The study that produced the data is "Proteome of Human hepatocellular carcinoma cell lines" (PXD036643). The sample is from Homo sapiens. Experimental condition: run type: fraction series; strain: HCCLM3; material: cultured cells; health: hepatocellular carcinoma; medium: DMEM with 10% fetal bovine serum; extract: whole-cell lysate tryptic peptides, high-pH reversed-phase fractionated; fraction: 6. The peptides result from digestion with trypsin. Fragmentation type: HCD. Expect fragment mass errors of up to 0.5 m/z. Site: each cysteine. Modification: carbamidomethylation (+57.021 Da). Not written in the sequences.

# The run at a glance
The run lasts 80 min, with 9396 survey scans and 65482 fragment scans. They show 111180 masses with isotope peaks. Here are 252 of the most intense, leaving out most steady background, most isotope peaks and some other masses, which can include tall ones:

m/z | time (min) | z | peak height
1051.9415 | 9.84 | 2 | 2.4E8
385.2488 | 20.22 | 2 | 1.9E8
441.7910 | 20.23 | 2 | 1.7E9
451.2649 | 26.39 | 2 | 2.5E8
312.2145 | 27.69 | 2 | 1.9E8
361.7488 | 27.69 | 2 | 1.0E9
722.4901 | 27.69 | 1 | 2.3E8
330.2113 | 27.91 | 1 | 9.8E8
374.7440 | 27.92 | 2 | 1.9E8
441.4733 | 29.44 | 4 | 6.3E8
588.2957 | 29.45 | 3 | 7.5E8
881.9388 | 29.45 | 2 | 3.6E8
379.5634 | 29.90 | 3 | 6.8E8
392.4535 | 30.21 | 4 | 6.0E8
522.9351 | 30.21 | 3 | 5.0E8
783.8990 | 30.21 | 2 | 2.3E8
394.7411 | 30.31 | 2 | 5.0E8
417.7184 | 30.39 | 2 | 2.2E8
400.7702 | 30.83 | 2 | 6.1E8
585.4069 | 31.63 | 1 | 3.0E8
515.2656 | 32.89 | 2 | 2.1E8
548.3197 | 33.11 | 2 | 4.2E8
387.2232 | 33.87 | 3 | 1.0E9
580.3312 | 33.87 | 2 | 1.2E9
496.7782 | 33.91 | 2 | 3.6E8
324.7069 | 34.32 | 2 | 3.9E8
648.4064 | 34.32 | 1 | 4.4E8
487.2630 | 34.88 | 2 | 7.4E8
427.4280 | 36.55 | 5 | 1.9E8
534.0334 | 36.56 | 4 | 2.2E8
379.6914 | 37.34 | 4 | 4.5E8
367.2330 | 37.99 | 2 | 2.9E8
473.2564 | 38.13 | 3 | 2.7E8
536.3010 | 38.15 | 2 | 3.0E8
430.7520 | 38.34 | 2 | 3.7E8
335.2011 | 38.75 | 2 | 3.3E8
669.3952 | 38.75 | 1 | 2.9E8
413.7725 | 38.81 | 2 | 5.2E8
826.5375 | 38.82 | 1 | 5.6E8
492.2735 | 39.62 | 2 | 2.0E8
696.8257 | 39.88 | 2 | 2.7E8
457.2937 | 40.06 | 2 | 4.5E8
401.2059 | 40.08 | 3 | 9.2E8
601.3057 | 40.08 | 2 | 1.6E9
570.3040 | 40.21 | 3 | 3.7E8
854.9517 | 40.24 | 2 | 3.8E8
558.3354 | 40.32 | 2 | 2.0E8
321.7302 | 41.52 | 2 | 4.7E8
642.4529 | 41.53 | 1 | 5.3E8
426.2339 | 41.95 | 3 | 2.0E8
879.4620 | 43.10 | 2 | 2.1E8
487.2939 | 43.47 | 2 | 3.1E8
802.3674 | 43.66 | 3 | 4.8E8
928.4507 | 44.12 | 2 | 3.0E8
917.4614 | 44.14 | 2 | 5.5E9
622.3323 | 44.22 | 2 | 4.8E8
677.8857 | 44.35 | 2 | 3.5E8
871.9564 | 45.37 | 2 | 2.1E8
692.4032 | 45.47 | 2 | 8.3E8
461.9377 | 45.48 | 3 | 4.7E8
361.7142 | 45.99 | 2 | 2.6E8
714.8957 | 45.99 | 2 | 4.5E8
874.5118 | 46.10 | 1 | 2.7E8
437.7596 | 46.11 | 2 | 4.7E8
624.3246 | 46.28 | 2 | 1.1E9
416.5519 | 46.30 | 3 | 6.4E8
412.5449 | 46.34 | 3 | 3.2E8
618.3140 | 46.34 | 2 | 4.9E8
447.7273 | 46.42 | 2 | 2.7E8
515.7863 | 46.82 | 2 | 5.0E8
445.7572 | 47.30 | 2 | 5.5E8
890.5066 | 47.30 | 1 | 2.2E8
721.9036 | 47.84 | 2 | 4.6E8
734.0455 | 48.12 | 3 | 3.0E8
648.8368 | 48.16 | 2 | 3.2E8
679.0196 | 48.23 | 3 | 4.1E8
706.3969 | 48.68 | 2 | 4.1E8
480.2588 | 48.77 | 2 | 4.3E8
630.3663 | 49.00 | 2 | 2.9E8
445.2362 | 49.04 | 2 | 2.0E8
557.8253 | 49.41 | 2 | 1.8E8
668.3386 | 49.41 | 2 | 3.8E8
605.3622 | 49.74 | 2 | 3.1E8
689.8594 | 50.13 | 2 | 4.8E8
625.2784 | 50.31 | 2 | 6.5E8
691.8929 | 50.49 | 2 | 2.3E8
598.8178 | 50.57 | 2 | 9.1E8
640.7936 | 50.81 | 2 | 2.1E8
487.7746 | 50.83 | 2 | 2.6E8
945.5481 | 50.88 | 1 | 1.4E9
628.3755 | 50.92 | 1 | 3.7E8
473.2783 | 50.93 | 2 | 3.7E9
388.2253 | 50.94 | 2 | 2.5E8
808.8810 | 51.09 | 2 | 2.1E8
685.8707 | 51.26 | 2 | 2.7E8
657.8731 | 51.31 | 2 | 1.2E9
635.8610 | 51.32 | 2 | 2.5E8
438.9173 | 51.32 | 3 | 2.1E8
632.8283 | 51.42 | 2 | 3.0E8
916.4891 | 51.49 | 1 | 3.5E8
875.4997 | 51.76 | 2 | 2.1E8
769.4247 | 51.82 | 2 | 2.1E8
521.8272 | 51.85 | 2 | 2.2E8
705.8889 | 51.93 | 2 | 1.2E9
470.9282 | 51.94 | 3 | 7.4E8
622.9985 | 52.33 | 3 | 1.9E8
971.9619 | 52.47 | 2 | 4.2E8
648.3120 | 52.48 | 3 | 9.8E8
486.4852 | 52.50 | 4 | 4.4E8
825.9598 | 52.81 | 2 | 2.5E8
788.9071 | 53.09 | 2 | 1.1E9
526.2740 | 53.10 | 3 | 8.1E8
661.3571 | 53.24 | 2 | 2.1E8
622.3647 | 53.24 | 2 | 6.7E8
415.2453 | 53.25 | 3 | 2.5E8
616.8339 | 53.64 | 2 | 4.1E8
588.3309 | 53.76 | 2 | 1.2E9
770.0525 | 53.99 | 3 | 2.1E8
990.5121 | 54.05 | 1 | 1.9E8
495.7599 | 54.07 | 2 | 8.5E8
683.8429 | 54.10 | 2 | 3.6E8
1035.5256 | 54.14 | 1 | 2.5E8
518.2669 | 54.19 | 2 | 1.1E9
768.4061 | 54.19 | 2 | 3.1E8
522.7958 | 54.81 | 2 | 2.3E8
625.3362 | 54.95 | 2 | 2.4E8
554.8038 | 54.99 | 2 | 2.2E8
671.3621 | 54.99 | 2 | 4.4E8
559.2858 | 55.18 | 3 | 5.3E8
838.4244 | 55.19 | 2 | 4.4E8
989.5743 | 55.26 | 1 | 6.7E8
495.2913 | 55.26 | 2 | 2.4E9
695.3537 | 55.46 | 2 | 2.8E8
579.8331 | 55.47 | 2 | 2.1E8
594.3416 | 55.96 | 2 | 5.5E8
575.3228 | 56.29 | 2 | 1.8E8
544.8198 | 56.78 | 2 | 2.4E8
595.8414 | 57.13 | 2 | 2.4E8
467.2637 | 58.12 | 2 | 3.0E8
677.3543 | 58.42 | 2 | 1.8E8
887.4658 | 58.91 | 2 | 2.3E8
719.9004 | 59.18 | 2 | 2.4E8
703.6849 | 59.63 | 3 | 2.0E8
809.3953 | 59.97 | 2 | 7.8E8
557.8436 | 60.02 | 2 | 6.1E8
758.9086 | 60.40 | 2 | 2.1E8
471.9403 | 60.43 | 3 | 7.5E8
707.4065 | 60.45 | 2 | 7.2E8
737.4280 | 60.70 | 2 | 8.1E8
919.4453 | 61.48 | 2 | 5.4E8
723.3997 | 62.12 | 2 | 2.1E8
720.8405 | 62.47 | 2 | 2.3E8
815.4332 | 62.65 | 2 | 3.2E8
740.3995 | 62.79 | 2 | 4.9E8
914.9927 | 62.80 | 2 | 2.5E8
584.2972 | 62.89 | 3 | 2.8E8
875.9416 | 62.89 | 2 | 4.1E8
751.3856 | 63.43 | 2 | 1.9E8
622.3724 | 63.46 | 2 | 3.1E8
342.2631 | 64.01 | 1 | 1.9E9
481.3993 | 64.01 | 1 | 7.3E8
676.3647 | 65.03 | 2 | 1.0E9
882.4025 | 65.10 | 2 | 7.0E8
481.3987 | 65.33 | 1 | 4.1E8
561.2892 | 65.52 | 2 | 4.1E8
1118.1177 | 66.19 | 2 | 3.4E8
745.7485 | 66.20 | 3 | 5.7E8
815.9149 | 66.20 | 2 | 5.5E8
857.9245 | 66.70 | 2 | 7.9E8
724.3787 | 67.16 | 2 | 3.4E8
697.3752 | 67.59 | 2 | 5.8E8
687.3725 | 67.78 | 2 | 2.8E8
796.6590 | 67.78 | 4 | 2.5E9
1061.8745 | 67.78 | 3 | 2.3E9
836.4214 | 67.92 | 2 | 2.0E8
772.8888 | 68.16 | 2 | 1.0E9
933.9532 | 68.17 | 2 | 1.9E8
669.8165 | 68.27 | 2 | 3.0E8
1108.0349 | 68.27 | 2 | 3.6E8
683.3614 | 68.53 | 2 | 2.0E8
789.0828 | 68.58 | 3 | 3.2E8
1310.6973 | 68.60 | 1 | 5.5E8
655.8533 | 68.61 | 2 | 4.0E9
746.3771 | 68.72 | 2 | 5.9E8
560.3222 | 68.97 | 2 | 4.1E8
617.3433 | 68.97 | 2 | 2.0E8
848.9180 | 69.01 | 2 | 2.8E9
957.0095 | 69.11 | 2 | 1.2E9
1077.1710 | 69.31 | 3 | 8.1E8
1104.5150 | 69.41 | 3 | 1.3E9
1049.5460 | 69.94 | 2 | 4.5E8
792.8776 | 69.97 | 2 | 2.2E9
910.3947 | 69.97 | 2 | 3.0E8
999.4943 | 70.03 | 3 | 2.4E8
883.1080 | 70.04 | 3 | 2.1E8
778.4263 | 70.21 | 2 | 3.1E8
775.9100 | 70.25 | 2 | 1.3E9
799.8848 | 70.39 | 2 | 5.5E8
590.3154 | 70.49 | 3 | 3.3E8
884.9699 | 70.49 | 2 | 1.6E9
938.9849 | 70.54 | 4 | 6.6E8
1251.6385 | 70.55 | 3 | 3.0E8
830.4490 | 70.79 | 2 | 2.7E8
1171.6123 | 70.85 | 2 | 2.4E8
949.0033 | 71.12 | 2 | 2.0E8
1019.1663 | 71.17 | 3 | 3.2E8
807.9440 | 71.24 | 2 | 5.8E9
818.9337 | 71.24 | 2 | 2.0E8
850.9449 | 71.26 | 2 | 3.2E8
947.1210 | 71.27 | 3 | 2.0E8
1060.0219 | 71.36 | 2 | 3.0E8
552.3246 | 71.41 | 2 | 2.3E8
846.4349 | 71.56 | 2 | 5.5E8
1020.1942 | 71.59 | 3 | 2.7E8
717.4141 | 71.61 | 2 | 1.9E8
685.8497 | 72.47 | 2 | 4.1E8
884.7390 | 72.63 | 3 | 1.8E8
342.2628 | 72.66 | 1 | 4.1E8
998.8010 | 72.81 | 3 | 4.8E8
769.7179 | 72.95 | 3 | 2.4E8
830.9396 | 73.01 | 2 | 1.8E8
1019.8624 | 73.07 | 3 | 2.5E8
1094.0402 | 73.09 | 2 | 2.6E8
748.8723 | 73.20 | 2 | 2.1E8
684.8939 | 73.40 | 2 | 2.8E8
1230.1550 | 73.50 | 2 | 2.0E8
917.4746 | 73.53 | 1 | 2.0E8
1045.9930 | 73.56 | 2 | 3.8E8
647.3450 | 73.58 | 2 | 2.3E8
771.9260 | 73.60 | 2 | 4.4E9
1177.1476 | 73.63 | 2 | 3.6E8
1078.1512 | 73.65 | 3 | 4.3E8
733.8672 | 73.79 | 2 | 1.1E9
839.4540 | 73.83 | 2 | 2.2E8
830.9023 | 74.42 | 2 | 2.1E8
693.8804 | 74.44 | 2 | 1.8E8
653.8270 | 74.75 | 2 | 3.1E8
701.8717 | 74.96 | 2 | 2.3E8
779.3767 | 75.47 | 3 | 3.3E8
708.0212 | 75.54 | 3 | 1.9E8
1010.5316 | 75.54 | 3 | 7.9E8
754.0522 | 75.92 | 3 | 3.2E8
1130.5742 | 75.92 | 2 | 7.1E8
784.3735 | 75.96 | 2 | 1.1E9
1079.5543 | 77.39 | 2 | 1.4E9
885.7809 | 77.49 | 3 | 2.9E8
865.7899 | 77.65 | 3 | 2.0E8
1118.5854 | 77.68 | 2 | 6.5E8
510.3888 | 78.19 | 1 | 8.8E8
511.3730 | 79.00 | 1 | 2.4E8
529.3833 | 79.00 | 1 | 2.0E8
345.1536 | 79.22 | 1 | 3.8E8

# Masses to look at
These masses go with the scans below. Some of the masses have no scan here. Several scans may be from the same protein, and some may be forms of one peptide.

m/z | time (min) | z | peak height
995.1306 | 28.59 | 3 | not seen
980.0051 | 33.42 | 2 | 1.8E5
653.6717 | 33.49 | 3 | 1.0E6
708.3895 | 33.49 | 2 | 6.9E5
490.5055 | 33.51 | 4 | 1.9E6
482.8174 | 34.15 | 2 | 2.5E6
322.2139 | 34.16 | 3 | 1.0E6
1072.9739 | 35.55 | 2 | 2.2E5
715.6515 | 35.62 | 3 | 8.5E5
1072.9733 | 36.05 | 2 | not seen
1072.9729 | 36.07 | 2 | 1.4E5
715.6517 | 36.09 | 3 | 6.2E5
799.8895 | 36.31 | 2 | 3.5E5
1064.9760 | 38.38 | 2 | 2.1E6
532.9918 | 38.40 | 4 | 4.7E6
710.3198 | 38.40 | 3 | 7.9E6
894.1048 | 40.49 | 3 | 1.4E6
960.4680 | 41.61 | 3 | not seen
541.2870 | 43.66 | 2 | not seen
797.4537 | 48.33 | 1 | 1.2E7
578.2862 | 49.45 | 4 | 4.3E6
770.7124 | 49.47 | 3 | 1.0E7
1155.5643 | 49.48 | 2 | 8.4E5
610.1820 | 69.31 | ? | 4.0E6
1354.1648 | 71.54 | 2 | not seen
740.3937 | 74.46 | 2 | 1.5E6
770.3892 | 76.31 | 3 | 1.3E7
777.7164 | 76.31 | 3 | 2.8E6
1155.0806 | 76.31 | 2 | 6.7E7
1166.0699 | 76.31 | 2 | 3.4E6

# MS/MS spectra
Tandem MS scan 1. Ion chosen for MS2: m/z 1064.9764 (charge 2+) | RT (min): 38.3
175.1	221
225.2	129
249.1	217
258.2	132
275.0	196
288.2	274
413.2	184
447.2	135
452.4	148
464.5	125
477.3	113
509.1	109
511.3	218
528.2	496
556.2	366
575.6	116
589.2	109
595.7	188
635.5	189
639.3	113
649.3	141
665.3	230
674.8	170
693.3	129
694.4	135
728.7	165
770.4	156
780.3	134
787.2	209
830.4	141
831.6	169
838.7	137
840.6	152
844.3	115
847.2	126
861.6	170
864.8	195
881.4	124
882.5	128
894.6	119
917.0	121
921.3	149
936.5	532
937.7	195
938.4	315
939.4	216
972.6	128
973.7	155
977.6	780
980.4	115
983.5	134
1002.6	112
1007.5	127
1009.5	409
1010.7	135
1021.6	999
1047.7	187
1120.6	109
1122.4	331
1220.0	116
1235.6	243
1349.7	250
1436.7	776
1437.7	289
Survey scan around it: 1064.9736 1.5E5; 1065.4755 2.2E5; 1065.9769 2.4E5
Putative IDs:
1) GVMMHHSNLIAGMTGQCER, 0.99
Protein: Long-chain-fatty-acid--CoA ligase 4 (ACSL4, O60488)
Identified fragments: [(175.1, "y1"), (288.2, "b3"), (447.2, "y3-NH3"), (528.2, "a5"), (556.2, "b5"), (649.3, "y5"), (665.3, "a6"), (693.3, "b6"), (780.3, "b7"), (881.4, "y7"), (938.4, "y8"), (939.4, "y8 iso1"), (1007.5, "b9"), (1009.5, "y9"), (1120.6, "b10"), (1122.4, "y10"), (1235.6, "y11"), (1349.7, "y12"), (1436.7, "y13"), (1437.7, "y13 iso1")]

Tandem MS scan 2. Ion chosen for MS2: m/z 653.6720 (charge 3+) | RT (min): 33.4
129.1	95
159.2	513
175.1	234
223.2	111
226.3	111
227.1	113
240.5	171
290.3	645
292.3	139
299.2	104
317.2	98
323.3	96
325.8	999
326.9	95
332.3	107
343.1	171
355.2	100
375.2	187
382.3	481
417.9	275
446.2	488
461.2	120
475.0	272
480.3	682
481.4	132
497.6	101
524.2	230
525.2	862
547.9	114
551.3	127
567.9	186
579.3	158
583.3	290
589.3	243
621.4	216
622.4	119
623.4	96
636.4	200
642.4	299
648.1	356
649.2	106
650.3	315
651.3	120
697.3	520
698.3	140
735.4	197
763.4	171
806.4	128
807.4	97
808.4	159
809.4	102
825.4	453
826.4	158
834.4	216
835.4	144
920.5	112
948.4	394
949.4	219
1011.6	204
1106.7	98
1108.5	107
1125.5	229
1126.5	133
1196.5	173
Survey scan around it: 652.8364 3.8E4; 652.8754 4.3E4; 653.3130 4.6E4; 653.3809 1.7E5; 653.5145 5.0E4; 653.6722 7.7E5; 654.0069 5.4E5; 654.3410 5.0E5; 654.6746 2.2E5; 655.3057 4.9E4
Putative IDs:
1) RGEHVALANWQNHASLR, 0.99
Protein: Translation initiation factor eIF2B subunit delta (EIF2B4, Q9UI10)
Identified fragments: [(129.1, "a1"), (159.2, "imm. W"), (175.1, "y1"), (240.5, "b4^2"), (290.3, "b5^2"), (292.3, "y5^2"), (325.8, "b6^2"), (343.1, "b3"), (375.2, "y3"), (382.3, "b7^2"), (417.9, "b8^2"), (446.2, "y4"), (461.2, "y12^3"), (475.0, "b9^2"), (480.3, "b4"), (481.4, "b4 iso1"), (551.3, "a5"), (567.9, "b10^2"), (579.3, "b5"), (583.3, "y5"), (650.3, "b6"), (651.3, "b6 iso1"), (697.3, "y6"), (698.3, "y6 iso1"), (735.4, "a7"), (763.4, "b7"), (808.4, "y7-NH3"), (809.4, "y7-NH3 iso1"), (825.4, "y7"), (826.4, "y7 iso1"), (834.4, "b8"), (835.4, "b8 iso1"), (948.4, "b9"), (949.4, "b9 iso1"), (1011.6, "y8"), (1108.5, "y9-NH3"), (1125.5, "y9"), (1126.5, "y9 iso1"), (1196.5, "y10")]

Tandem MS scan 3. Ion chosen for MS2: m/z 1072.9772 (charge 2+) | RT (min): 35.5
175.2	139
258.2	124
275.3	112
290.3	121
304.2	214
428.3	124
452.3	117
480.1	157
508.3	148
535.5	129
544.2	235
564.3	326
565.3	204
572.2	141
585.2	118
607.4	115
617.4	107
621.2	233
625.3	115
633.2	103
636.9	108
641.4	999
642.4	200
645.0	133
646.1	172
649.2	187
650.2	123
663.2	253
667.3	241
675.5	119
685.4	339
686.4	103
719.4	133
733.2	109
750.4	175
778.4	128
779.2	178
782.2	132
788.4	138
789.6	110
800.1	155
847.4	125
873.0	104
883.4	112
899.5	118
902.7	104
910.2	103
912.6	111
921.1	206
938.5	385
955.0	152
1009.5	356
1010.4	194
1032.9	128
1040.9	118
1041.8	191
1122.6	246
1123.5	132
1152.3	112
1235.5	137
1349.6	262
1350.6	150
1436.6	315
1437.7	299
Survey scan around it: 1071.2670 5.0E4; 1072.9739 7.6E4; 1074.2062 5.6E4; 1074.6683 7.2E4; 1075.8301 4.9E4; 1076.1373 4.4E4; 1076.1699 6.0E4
Compared with scan 1, this peptide measures about 16.00 Da heavier. Shared peaks include that scan's y1, y5, y8, y9, y10, y12 and y13. Shifted by that mass: scan 1's b5 to 572.2.
Putative IDs:
1) GVM(+15.99)MHHSNLIAGMTGQCER, 0.50
2) GVMM(+15.99)HHSNLIAGMTGQCER, 0.45
Same sequence; the site is what is uncertain.
Protein: Long-chain-fatty-acid--CoA ligase 4 (ACSL4, O60488)
Identified fragments (best match): [(175.2, "y1"), (304.2, "y2 or b3"), (544.2, "a5"), (572.2, "b5"), (649.2, "y5"), (675.5, "y12^2"), (750.4, "y6"), (778.4, "b7-H2O"), (938.5, "y8"), (1009.5, "y9"), (1010.4, "y9 iso1"), (1122.6, "y10"), (1123.5, "y10 iso1"), (1349.6, "y12"), (1350.6, "y12 iso1"), (1436.6, "y13"), (1437.7, "y13 iso1")]

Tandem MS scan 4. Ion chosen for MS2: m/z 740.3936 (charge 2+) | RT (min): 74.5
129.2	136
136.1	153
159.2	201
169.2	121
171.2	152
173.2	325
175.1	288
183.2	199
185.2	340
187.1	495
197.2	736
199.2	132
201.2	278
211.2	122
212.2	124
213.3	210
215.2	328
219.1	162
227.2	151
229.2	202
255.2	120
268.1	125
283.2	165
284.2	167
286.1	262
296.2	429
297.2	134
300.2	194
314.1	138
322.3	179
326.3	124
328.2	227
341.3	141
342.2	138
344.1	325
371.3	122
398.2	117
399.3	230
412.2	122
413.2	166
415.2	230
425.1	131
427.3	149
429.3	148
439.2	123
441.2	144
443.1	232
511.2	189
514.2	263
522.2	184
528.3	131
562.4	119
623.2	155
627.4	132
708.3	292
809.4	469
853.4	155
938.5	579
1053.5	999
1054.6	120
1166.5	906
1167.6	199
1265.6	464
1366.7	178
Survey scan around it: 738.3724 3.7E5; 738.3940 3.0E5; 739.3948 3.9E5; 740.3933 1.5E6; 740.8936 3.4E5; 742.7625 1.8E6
Putative IDs:
1) ITVLDETWTVFR, 0.99
Protein: Kinesin-like protein KIF16B (KIF16B, Q96L93)
Identified fragments: [(159.2, "imm. W"), (175.1, "y1"), (187.1, "a2"), (197.2, "b2-H2O"), (215.2, "b2"), (286.1, "a3"), (296.2, "b3-H2O"), (314.1, "b3"), (322.3, "y2"), (399.3, "a4"), (427.3, "b4"), (514.2, "a5"), (522.2, "y4"), (708.3, "y5"), (809.4, "y6"), (938.5, "y7"), (1053.5, "y8"), (1054.6, "y8 iso1"), (1166.5, "y9"), (1167.6, "y9 iso1"), (1265.6, "y10"), (1366.7, "y11")]

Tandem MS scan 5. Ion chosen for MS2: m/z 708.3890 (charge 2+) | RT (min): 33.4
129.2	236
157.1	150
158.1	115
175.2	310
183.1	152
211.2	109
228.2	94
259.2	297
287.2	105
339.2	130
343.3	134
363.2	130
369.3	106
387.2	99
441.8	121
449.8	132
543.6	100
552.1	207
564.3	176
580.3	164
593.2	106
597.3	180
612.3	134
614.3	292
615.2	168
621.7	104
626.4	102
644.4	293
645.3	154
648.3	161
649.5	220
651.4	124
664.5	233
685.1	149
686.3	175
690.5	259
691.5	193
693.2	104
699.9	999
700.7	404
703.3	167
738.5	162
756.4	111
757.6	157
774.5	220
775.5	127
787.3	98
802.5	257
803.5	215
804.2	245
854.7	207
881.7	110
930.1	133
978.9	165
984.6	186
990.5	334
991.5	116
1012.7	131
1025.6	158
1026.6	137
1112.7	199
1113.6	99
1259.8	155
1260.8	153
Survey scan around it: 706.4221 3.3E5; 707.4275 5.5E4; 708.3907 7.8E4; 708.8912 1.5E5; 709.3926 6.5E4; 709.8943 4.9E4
Putative IDs:
1) RFSPSQVPIQTR, 0.99
Protein: Calmodulin-regulated spectrin-associated protein 2 (CAMSAP2, Q08AD1)
Identified fragments: [(129.2, "a1"), (157.1, "y1-H2O"), (175.2, "y1"), (259.2, "y2-NH3"), (287.2, "b2-NH3"), (363.2, "a3"), (597.3, "y5-NH3"), (614.3, "y5"), (686.3, "b6-NH3"), (703.3, "b6"), (774.5, "a7"), (802.5, "b7"), (984.6, "a9"), (1012.7, "b9"), (1025.6, "y9"), (1112.7, "y10"), (1113.6, "y10 iso1"), (1259.8, "y11"), (1260.8, "y11 iso1")]

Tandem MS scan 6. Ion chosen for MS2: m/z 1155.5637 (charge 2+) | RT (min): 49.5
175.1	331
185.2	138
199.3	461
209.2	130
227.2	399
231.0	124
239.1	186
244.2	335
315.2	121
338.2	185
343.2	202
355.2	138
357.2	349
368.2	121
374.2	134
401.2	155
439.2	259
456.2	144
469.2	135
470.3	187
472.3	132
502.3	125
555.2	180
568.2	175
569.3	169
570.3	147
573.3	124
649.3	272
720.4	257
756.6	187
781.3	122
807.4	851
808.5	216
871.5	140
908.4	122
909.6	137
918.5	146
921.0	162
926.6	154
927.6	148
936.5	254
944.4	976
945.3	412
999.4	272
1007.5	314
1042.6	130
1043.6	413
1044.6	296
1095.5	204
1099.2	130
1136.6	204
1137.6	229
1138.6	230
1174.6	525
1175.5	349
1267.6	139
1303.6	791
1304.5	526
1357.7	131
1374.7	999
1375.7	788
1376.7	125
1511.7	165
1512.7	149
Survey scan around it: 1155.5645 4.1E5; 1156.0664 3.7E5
Putative IDs:
1) ILAGDVETHAEMVHSAFQAQR, 0.99
Protein: Adenylyl cyclase-associated protein 2 (CAP2, P40123)
Identified fragments: [(175.1, "y1"), (199.3, "a2"), (209.2, "b2-H2O"), (227.2, "b2"), (355.2, "b4"), (357.2, "y3-NH3"), (374.2, "y3"), (470.3, "b5"), (502.3, "y4"), (569.3, "b6"), (649.3, "y5"), (720.4, "y6"), (756.6, "y13^2"), (807.4, "y7"), (808.5, "y7 iso1"), (871.5, "y15^2"), (908.4, "a9"), (918.5, "b9-H2O"), (921.0, "y16^2"), (926.6, "y8-H2O"), (936.5, "b9"), (944.4, "y8"), (945.3, "y8 iso1"), (1007.5, "b10"), (1042.6, "y19^2"), (1043.6, "y9"), (1044.6, "y9 iso1"), (1099.2, "y20^2"), (1136.6, "b11"), (1174.6, "y10"), (1175.5, "y10 iso1"), (1267.6, "b12"), (1303.6, "y11"), (1304.5, "y11 iso1"), (1357.7, "y12-NH3"), (1374.7, "y12"), (1375.7, "y12 iso1"), (1511.7, "y13"), (1512.7, "y13 iso1")]

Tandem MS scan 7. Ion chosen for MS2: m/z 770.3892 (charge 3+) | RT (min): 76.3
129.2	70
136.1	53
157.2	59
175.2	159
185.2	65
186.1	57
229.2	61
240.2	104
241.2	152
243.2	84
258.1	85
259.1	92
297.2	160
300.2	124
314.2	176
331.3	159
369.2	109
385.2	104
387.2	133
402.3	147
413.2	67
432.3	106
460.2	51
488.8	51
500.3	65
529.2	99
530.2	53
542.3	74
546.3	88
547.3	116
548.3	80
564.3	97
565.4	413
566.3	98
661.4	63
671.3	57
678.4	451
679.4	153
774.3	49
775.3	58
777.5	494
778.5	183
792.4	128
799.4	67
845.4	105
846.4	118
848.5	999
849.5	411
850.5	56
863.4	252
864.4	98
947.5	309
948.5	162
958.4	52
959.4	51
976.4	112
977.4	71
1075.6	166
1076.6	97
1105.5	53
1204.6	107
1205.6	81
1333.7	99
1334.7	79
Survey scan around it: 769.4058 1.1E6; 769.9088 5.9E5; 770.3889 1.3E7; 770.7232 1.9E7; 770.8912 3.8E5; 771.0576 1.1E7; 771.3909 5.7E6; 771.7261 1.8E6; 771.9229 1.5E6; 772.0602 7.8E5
Putative IDs:
1) QGQYSPMAIEEQVAVIYAGVR, 0.99
Protein: ATP synthase F(1) complex subunit alpha, mitochondrial (ATP5F1A, P25705)
Identified fragments: [(136.1, "imm. Y"), (175.2, "y1"), (186.1, "b2"), (297.2, "b3-NH3"), (314.2, "b3 or y3-NH3"), (331.3, "y3"), (385.2, "y4-NH3"), (402.3, "y4"), (432.3, "b8^2"), (460.2, "b4-NH3"), (488.8, "b9^2"), (546.3, "b5-H2O"), (547.3, "b5-NH3 or y5-H2O"), (564.3, "b5"), (565.4, "y5"), (566.3, "y5 iso1"), (661.4, "b6"), (678.4, "y6"), (679.4, "y6 iso1"), (774.3, "b7-H2O"), (775.3, "b7-NH3"), (777.5, "y7"), (778.5, "y7 iso1"), (792.4, "b7"), (845.4, "b8-H2O"), (846.4, "b8-NH3"), (848.5, "y8"), (849.5, "y8 iso1"), (863.4, "b8"), (864.4, "b8 iso1"), (947.5, "y9"), (958.4, "b9-H2O"), (976.4, "b9"), (977.4, "b9 iso1"), (1075.6, "y10"), (1076.6, "y10 iso1"), (1105.5, "b10"), (1204.6, "y11"), (1205.6, "y11 iso1"), (1333.7, "y12"), (1334.7, "y12 iso1")]

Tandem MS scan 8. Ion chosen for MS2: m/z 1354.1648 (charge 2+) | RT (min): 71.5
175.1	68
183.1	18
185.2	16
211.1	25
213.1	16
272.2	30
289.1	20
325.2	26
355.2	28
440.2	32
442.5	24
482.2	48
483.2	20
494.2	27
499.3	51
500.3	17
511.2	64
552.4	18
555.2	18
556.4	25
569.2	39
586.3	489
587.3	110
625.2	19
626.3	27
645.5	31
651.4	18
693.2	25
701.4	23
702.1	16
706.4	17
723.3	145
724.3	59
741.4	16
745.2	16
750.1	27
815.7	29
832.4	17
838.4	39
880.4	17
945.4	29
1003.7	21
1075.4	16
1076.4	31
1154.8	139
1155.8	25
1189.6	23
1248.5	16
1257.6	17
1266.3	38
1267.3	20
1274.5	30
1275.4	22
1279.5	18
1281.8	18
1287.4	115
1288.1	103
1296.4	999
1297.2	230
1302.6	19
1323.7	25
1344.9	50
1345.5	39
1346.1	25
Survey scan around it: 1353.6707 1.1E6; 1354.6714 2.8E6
Putative IDs:
1) DPGEARPDITHQSLLMLMDSPLNR selected as M+1, 0.90
Protein: Ribosomal RNA small subunit methyltransferase NEP1 (EMG1, Q92979)
Identified fragments: [(175.1, "y1"), (272.2, "y2-NH3"), (289.1, "y2"), (482.2, "y4-NH3"), (483.2, "y4-NH3 iso1"), (499.3, "y4"), (500.3, "y4 iso1"), (569.2, "y5-NH3"), (586.3, "y5"), (587.3, "y5 iso1"), (626.3, "b6"), (701.4, "y6"), (723.3, "b7"), (724.3, "b7 iso1"), (832.4, "y7"), (838.4, "b8"), (945.4, "y8"), (1076.4, "y9"), (1154.8, "y20^2"), (1287.4, "y23-H2O^2"), (1296.4, "y23^2"), (1344.9, "precursor-H2O^2")]

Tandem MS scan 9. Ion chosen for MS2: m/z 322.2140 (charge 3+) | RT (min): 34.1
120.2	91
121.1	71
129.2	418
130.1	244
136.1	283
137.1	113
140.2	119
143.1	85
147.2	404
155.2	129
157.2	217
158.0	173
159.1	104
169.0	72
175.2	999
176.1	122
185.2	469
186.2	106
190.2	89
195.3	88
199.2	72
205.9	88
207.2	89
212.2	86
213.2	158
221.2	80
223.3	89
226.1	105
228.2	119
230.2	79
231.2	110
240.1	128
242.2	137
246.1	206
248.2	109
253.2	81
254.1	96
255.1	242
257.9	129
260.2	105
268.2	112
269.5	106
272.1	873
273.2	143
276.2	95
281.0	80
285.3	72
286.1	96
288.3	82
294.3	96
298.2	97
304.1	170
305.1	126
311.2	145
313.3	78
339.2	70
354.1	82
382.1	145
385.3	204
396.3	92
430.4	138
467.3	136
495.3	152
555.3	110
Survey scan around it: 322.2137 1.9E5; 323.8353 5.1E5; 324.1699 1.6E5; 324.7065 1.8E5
Putative IDs:
1) LKAPGIIPR, 0.99
Protein: ATP synthase F(1) complex subunit alpha, mitochondrial (ATP5F1A, P25705)
Identified fragments: [(175.2, "y1"), (205.9, "b4^2"), (242.2, "b2"), (272.1, "y2"), (285.3, "a3"), (313.3, "b3"), (385.3, "y3"), (467.3, "b5"), (555.3, "y5")]

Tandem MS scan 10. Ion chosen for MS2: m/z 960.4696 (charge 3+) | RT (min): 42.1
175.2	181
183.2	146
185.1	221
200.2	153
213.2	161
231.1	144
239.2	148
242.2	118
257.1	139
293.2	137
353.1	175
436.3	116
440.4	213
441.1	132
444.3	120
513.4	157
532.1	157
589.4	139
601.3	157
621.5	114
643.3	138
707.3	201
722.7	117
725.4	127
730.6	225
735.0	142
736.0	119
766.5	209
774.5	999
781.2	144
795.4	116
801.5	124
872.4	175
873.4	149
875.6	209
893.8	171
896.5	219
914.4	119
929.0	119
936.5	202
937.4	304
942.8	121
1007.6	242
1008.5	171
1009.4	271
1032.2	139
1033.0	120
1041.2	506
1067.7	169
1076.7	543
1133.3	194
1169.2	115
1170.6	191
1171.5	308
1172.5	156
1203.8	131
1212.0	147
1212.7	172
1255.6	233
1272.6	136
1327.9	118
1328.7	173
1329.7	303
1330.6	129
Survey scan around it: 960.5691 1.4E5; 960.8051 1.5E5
Putative IDs:
1) QAGLSSAIAPFSSDSPRPTHPSPQSSNR, 0.99
Protein: Calmodulin-regulated spectrin-associated protein 2 (CAMSAP2, Q08AD1)
Identified fragments: [(175.2, "y1"), (200.2, "b2"), (239.2, "b3-H2O"), (257.1, "b3"), (353.1, "b4-NH3"), (774.5, "y14^2"), (872.4, "y8"), (875.6, "y16^2"), (896.5, "b10"), (1009.4, "y9"), (1041.2, "y19^2"), (1076.7, "y20^2"), (1133.3, "y21^2"), (1212.0, "y23^2"), (1255.6, "y24^2")]

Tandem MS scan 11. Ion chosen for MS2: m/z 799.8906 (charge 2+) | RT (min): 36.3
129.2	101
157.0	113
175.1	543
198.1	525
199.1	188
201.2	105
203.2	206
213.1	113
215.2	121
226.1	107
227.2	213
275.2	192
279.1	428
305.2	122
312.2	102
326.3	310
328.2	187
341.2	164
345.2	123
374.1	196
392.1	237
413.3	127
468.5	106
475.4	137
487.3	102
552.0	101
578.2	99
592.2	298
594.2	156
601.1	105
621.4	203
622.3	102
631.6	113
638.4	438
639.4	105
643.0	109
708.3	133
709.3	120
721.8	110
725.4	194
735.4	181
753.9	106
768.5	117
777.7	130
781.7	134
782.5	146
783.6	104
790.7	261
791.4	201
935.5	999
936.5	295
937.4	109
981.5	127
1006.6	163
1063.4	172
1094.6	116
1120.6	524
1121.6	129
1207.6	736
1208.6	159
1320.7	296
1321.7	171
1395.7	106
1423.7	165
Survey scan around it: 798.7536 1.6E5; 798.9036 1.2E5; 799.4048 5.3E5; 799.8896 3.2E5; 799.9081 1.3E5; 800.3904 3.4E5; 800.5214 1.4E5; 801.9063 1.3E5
Putative IDs:
1) M(+15.99)MLSGGAPLSPQTHR, 0.50
2) MM(+15.99)LSGGAPLSPQTHR, 0.50
Same sequence; the site is what is uncertain.
Protein: Long-chain-fatty-acid--CoA ligase 4 (ACSL4, O60488)
Identified fragments (best match): [(175.1, "y1"), (279.1, "b2"), (312.2, "y2"), (374.1, "b3-H2O"), (392.1, "b3"), (413.3, "y3"), (468.5, "y8^2"), (638.4, "y5"), (639.4, "y5 iso1"), (708.3, "y6-NH3"), (725.4, "y6"), (935.5, "y8"), (936.5, "y8 iso1"), (1006.6, "y9"), (1063.4, "y10"), (1120.6, "y11"), (1121.6, "y11 iso1"), (1207.6, "y12"), (1208.6, "y12 iso1"), (1320.7, "y13"), (1321.7, "y13 iso1")]

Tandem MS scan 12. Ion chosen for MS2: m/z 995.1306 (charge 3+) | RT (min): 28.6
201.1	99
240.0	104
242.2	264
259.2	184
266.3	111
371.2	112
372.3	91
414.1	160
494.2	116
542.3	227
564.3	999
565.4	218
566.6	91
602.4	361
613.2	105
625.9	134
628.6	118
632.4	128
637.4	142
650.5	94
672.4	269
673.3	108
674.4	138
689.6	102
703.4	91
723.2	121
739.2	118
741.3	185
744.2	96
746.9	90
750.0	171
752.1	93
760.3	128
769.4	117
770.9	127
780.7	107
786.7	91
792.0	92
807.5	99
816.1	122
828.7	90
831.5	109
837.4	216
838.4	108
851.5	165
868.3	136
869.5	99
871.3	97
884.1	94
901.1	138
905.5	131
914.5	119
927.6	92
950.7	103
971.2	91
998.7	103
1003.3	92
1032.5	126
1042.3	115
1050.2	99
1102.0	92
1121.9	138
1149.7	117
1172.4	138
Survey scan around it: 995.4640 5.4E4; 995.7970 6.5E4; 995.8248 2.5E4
Putative IDs:
1) EELQAN(+0.98)GSAPAADKEEPAAAGSGAASPSAAEK, 0.70
2) EELQANGSAPAADKEEPAAAGSGAASPSAAEK selected as M+1, 0.10
Protein: Myristoylated alanine-rich C-kinase substrate (MARCKS, P29966), if the peptide is right
Identified fragments (best match): [(259.2, "b2 or y2-NH3"), (602.4, "y6"), (760.3, "y8"), (831.5, "y9"), (905.5, "b18^2"), (1032.5, "y12"), (1042.3, "y23^2"), (1149.7, "y26^2")]

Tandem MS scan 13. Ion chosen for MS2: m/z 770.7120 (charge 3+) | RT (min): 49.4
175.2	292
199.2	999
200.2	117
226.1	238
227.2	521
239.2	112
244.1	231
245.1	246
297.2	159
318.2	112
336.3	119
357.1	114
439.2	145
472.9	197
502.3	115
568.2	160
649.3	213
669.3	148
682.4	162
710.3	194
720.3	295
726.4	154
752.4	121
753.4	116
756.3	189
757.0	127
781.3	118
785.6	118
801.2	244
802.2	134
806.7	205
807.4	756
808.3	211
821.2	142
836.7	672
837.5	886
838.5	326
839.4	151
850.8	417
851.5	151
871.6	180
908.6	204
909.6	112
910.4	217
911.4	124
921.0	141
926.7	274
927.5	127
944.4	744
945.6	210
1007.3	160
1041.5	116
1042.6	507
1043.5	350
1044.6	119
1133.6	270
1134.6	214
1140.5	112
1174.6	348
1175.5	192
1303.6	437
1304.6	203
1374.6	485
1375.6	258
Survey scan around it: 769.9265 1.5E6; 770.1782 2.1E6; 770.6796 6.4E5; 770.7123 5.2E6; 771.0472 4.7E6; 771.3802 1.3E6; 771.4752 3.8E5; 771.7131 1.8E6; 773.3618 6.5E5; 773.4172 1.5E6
The same neutral mass as scan 6, in a different charge state and at about the same time. The peaks in common include that scan's y9, y10, y11, y12, y13^2, y15^2, y16^2 and y19^2.
Putative IDs:
1) ILAGDVETHAEMVHSAFQAQR, 0.99
Protein: Adenylyl cyclase-associated protein 2 (CAP2, P40123)
Identified fragments: [(175.2, "y1"), (199.2, "a2"), (227.2, "b2"), (472.9, "y8^2"), (502.3, "y4"), (649.3, "y5"), (720.3, "y6"), (752.4, "b14^2"), (756.3, "y13^2"), (806.7, "y14^2"), (807.4, "y7"), (808.3, "y7 iso1"), (871.6, "y15^2"), (921.0, "y16^2"), (944.4, "y8"), (945.6, "y8 iso1"), (1007.3, "y18^2"), (1042.6, "y19^2"), (1043.5, "y9"), (1044.6, "y9 iso1"), (1174.6, "y10"), (1175.5, "y10 iso1"), (1303.6, "y11"), (1304.6, "y11 iso1"), (1374.6, "y12"), (1375.6, "y12 iso1")]

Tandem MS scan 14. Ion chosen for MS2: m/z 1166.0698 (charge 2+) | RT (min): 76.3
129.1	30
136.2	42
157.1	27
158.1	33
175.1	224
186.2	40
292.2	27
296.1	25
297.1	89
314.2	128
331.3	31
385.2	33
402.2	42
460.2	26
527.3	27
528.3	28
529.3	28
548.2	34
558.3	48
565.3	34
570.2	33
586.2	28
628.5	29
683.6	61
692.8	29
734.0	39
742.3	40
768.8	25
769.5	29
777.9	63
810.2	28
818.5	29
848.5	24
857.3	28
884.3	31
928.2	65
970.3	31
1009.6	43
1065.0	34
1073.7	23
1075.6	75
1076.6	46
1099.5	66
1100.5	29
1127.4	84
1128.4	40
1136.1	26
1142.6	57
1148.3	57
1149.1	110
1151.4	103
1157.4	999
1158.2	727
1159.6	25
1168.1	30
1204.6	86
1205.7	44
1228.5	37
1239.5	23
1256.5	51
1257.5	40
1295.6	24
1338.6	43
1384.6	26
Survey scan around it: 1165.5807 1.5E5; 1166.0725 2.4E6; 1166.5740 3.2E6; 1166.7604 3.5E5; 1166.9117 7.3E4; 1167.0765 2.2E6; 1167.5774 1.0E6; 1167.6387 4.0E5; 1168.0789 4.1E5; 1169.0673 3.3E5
Compared with scan 7, the neutral mass is about 21.98 Da heavier. Shared peaks include scan 7's b2, y1, y3, y4, y5, y8, y10 and y11. Moved by the same mass: scan 7's b10 to 1127.4.
Putative IDs:
1) QGQYSPMAIEEQVAVIYAGVR and a sodium ion in place of a proton (+21.982 Da), position not fixed by the fragments, 0.90
Protein: ATP synthase F(1) complex subunit alpha, mitochondrial (ATP5F1A, P25705)
Identified fragments: [(136.2, "imm. Y"), (157.1, "y1-H2O"), (175.1, "y1"), (186.2, "b2"), (296.1, "b3-H2O"), (297.1, "b3-NH3"), (314.2, "b3"), (331.3, "y3"), (385.2, "y4-NH3"), (402.2, "y4"), (460.2, "b4-NH3"), (548.2, "y5-NH3"), (565.3, "y5"), (848.5, "y8"), (1009.6, "y18^2"), (1075.6, "y10"), (1076.6, "y10 iso1"), (1127.4, "b10"), (1128.4, "b10 iso1"), (1157.4, "precursor-H2O^2"), (1204.6, "y11"), (1205.7, "y11 iso1"), (1228.5, "a11"), (1239.5, "b11-NH3"), (1256.5, "b11"), (1257.5, "b11 iso1"), (1338.6, "y12-NH3"), (1384.6, "b12")]

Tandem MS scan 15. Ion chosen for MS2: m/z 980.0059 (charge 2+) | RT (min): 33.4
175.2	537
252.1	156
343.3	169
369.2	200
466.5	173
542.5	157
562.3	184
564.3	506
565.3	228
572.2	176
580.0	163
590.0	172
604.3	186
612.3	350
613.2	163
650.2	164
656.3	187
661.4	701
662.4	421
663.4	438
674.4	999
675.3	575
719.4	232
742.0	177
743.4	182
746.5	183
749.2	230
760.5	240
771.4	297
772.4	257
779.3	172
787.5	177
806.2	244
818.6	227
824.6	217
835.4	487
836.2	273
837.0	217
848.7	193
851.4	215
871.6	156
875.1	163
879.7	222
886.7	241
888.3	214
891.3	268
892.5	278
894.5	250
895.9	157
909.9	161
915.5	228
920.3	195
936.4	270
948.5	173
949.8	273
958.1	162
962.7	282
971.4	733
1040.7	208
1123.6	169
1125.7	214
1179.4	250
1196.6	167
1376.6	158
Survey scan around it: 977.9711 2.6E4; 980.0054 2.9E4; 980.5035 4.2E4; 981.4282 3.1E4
Same neutral mass as scan 2, in a different charge state and at about the same time. Shared peaks include that scan's b3, b6, b9, y1, y9 and y10.
Putative IDs:
1) RGEHVALANWQNHASLR, 0.99
Protein: Translation initiation factor eIF2B subunit delta (EIF2B4, Q9UI10)
Identified fragments: [(175.2, "y1"), (343.3, "b3"), (562.3, "b5-NH3"), (650.2, "b6"), (746.5, "b7-NH3"), (948.5, "b9"), (971.4, "precursor-H2O^2"), (1125.7, "y9"), (1196.6, "y10"), (1376.6, "b12")]

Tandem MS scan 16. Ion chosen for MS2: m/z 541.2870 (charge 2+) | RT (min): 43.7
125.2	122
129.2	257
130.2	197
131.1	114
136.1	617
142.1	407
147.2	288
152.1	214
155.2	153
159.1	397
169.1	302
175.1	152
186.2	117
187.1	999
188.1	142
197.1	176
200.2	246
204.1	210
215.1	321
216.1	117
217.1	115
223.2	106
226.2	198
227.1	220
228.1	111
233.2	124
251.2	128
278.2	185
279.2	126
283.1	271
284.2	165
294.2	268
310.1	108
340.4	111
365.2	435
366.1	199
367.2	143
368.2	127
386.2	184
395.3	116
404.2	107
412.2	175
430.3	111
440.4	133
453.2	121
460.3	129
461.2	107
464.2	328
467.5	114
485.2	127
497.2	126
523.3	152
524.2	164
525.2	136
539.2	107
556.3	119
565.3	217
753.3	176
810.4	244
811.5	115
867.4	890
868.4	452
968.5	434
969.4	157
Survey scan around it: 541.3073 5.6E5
Putative IDs:
1) LTGGGMTVAFK, 0.99
Protein: Squalene monooxygenase (SQLE, Q14534)
Identified fragments: [(147.2, "y1"), (187.1, "a2"), (197.1, "b2-H2O"), (215.1, "b2"), (283.1, "y5^2"), (294.2, "y2"), (365.2, "y3"), (386.2, "b5"), (464.2, "y4"), (565.3, "y5"), (753.3, "y7"), (810.4, "y8"), (811.5, "y8 iso1"), (867.4, "y9"), (868.4, "y9 iso1"), (968.5, "y10"), (969.4, "y10 iso1")]

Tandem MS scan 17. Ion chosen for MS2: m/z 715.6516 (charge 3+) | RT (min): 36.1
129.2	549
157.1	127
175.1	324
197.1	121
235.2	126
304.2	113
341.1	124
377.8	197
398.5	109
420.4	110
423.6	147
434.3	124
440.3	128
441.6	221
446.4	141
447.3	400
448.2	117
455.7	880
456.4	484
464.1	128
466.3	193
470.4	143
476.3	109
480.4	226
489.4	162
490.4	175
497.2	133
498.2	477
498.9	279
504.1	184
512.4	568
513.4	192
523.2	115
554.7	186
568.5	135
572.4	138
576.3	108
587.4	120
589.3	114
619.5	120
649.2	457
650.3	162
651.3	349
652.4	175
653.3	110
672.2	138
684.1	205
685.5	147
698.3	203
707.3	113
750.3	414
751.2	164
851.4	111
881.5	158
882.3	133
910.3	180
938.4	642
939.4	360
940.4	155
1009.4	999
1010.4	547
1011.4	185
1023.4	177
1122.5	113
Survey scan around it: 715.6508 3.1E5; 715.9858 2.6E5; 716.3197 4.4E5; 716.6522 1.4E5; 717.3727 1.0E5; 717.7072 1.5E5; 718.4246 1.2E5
Compared with scan 1, the neutral mass is about 15.99 Da heavier. The peaks in common include that scan's y1, y5, y7, y8, y9 and y10. Moved by the same mass: scan 1's b9 to 1023.4.
Putative IDs:
1) GVMM(+15.99)HHSNLIAGMTGQCER, 0.55
2) GVM(+15.99)MHHSNLIAGMTGQCER, 0.45
Same sequence; the site is what is uncertain.
Protein: Long-chain-fatty-acid--CoA ligase 4 (ACSL4, O60488)
Identified fragments (best match): [(129.2, "a2"), (157.1, "b2"), (175.1, "y1"), (304.2, "y2"), (455.7, "b8^2"), (464.1, "y3"), (512.4, "b9^2"), (649.2, "y5"), (650.3, "y5 iso1"), (698.3, "b13^2"), (750.3, "y6"), (751.2, "y6 iso1"), (881.5, "y7"), (910.3, "b8"), (938.4, "y8"), (939.4, "y8 iso1"), (1009.4, "y9"), (1010.4, "y9 iso1"), (1023.4, "b9"), (1122.5, "y10")]

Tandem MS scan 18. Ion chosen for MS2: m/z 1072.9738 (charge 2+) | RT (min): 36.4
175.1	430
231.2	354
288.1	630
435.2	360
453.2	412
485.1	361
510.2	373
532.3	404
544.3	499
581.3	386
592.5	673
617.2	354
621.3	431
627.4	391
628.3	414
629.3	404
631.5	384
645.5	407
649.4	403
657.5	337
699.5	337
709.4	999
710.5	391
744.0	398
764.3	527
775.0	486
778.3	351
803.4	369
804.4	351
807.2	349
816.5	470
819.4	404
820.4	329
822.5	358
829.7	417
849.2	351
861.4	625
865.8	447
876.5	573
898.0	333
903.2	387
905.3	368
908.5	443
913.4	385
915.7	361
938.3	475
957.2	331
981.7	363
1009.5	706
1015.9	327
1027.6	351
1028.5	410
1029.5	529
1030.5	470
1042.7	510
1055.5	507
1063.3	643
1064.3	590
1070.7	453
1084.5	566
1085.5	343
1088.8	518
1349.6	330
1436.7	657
Compared with scan 1, the neutral mass is about 15.99 Da heavier. Recurring here: that scan's b3, y1, y5, y8, y9, y12 and y13. Shifted by that mass: scan 1's b6 to 709.4.
Putative IDs:
1) GVMM(+15.99)HHSNLIAGMTGQCER, 0.90
2) GVM(+15.99)MHHSNLIAGMTGQCER, 0.10
Same sequence; the site is what is uncertain.
Protein: Long-chain-fatty-acid--CoA ligase 4 (ACSL4, O60488)
Identified fragments (best match): [(175.1, "y1"), (288.1, "b3"), (435.2, "b4"), (592.5, "y4"), (649.4, "y5"), (709.4, "b6"), (710.5, "b6 iso1"), (938.3, "y8"), (1009.5, "y9"), (1349.6, "y12"), (1436.7, "y13")]

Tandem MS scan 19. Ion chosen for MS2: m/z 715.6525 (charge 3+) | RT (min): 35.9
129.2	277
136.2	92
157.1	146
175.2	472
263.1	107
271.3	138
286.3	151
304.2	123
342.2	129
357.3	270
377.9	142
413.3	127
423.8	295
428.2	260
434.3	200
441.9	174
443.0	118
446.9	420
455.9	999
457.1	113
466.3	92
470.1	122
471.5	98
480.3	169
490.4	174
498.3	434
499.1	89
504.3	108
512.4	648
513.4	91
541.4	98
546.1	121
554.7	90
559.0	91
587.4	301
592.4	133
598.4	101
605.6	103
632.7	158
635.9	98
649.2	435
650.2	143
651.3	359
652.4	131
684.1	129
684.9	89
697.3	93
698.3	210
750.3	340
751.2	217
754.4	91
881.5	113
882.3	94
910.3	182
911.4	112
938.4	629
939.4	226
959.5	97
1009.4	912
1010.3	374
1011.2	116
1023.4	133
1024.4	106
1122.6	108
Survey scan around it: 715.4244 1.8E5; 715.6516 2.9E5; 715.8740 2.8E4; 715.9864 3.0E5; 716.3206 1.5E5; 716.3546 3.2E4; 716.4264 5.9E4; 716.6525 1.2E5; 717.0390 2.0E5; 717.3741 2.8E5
The same neutral mass as scan 18, at another charge. Shared peaks include that scan's y1, y5, y8 and y9.
Putative IDs:
1) GVMM(+15.99)HHSNLIAGMTGQCER, 0.55
2) GVM(+15.99)MHHSNLIAGMTGQCER, 0.40
Same sequence; the site is what is uncertain.
Protein: Long-chain-fatty-acid--CoA ligase 4 (ACSL4, O60488)
Identified fragments (best match): [(129.2, "a2"), (157.1, "b2"), (175.2, "y1"), (304.2, "y2"), (455.9, "b8^2"), (512.4, "b9^2"), (632.7, "b12^2"), (649.2, "y5"), (650.2, "y5 iso1"), (698.3, "b13^2"), (750.3, "y6"), (751.2, "y6 iso1"), (881.5, "y7"), (910.3, "b8"), (911.4, "b8 iso1"), (938.4, "y8"), (939.4, "y8 iso1"), (1009.4, "y9"), (1010.3, "y9 iso1"), (1023.4, "b9"), (1024.4, "b9 iso1"), (1122.6, "y10")]

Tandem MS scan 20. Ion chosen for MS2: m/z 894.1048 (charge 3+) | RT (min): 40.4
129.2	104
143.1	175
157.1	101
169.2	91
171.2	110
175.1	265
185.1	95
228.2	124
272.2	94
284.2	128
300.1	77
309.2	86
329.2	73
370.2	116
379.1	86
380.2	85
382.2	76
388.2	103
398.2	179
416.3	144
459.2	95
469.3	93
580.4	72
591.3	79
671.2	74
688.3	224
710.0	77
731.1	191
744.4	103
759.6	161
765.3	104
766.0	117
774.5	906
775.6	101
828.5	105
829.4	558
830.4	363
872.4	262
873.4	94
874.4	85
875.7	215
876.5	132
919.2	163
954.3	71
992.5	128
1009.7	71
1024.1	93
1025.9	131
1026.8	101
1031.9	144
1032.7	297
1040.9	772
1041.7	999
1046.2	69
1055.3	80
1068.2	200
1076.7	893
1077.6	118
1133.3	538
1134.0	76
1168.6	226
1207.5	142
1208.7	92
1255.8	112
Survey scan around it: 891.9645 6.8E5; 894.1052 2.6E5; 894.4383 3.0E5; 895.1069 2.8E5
Against scan 10, the neutral mass is about 199.09 Da lighter. Recurring here: that scan's y1, y8, y14^2, y16^2, y19^2, y20^2, y21^2 and y24^2.
Putative IDs:
1) GLSSAIAPFSSDSPRPTHPSPQSSNR, 0.99
Protein: Calmodulin-regulated spectrin-associated protein 2 (CAMSAP2, Q08AD1)
Identified fragments: [(143.1, "a2"), (157.1, "y1-H2O"), (171.2, "b2"), (175.1, "y1"), (388.2, "y7^2 or a5"), (398.2, "b5-H2O"), (416.3, "b5"), (591.3, "y5"), (671.2, "y6-NH3"), (688.3, "y6"), (731.1, "y13^2"), (774.5, "y14^2"), (872.4, "y8"), (873.4, "y8 iso1"), (875.7, "y16^2"), (919.2, "y17^2"), (992.5, "y18^2"), (1040.9, "y19^2"), (1076.7, "y20^2"), (1133.3, "y21^2"), (1168.6, "y22^2"), (1207.5, "y11"), (1208.7, "y11 iso1"), (1255.8, "y24^2")]

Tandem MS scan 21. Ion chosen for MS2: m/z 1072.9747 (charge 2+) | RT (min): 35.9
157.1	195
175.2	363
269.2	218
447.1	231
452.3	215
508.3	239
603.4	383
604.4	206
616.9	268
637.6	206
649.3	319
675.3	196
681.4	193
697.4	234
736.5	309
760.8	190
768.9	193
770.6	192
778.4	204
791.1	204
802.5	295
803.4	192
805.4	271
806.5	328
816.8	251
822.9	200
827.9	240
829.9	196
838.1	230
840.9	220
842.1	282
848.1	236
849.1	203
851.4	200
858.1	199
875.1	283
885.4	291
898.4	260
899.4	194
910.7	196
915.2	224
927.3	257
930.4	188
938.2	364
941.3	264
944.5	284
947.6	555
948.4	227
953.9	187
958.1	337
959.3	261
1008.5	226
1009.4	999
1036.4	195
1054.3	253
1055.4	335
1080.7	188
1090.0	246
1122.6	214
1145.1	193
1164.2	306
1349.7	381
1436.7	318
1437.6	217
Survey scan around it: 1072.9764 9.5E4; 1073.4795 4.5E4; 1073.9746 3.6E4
Same precursor as scan 18 and at about the same time. Recurring here: that scan's y1, y5, y8, y9, y12 and y13.
Putative IDs:
1) GVMM(+15.99)HHSNLIAGMTGQCER, 0.75
2) GVM(+15.99)MHHSNLIAGMTGQCER, 0.25
Same sequence; the site is what is uncertain.
Protein: Long-chain-fatty-acid--CoA ligase 4 (ACSL4, O60488)
Identified fragments (best match): [(157.1, "b2"), (175.2, "y1"), (649.3, "y5"), (675.3, "y12^2"), (681.4, "a6"), (778.4, "b7-H2O or y14-H2O^2"), (938.2, "y8"), (1009.4, "y9"), (1122.6, "y10"), (1349.7, "y12"), (1436.7, "y13"), (1437.6, "y13 iso1")]

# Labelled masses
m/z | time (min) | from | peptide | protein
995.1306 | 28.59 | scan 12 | EELQAN(+0.98)GSAPAADKEEPAAAGSGAASPSAAEK (uncertain) | MARCKS, if the peptide is right
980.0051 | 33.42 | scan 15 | RGEHVALANWQNHASLR | EIF2B4
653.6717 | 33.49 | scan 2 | RGEHVALANWQNHASLR | EIF2B4
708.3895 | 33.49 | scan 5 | RFSPSQVPIQTR | CAMSAP2
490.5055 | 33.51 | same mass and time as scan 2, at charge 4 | RGEHVALANWQNHASLR | EIF2B4
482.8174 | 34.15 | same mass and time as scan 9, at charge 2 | LKAPGIIPR | ATP5F1A
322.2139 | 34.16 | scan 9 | LKAPGIIPR | ATP5F1A
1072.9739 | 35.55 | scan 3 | GVM(+15.99)MHHSNLIAGMTGQCER (site uncertain) | ACSL4
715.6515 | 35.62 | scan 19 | GVMM(+15.99)HHSNLIAGMTGQCER (site uncertain) | ACSL4
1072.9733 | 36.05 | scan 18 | GVMM(+15.99)HHSNLIAGMTGQCER (site uncertain) | ACSL4
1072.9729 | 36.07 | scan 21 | GVMM(+15.99)HHSNLIAGMTGQCER (site uncertain) | ACSL4
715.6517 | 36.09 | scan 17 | GVMM(+15.99)HHSNLIAGMTGQCER (site uncertain) | ACSL4
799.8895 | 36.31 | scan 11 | M(+15.99)MLSGGAPLSPQTHR (site uncertain) | ACSL4
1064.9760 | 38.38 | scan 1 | GVMMHHSNLIAGMTGQCER | ACSL4
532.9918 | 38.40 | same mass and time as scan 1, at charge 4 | GVMMHHSNLIAGMTGQCER | ACSL4
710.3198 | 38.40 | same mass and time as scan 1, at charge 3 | GVMMHHSNLIAGMTGQCER | ACSL4
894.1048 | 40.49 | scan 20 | GLSSAIAPFSSDSPRPTHPSPQSSNR | CAMSAP2
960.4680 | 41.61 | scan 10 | QAGLSSAIAPFSSDSPRPTHPSPQSSNR | CAMSAP2
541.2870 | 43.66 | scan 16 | LTGGGMTVAFK | SQLE
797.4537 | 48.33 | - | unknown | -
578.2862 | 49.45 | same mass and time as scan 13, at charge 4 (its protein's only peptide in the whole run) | ILAGDVETHAEMVHSAFQAQR | CAP2 (rests on one peptide)
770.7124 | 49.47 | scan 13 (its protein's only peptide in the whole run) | ILAGDVETHAEMVHSAFQAQR | CAP2 (rests on one peptide)
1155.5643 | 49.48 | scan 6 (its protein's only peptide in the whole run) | ILAGDVETHAEMVHSAFQAQR | CAP2 (rests on one peptide)
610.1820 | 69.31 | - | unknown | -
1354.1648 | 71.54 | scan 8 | DPGEARPDITHQSLLMLMDSPLNR selected as M+1 | EMG1
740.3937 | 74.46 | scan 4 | ITVLDETWTVFR | KIF16B
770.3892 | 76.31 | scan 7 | QGQYSPMAIEEQVAVIYAGVR | ATP5F1A
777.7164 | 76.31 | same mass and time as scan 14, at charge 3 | QGQYSPMAIEEQVAVIYAGVR + a sodium ion in place of a proton (+21.982 Da) (site open) | ATP5F1A
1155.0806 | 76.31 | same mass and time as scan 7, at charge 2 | QGQYSPMAIEEQVAVIYAGVR | ATP5F1A
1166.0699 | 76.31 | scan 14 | QGQYSPMAIEEQVAVIYAGVR with a sodium ion in place of a proton (+21.982 Da) (unlocalised) | ATP5F1A

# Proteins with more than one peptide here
- Scans 1, 3, 11, 17, 18, 19 and 21: 2 peptides of Long-chain-fatty-acid--CoA ligase 4 (ACSL4, O60488). These scans cover residues 287-305 and 438-452 of its 711 residues.
- Scans 5, 10 and 20: 3 peptides of Calmodulin-regulated spectrin-associated protein 2 (CAMSAP2, Q08AD1). These scans cover residues 949-976 and 1017-1028 of its 1489 residues.
- Scans 7, 9 and 14: 2 peptides of ATP synthase F(1) complex subunit alpha, mitochondrial (ATP5F1A, P25705). These scans cover residues 174-182 and 473-493 of its 553 residues.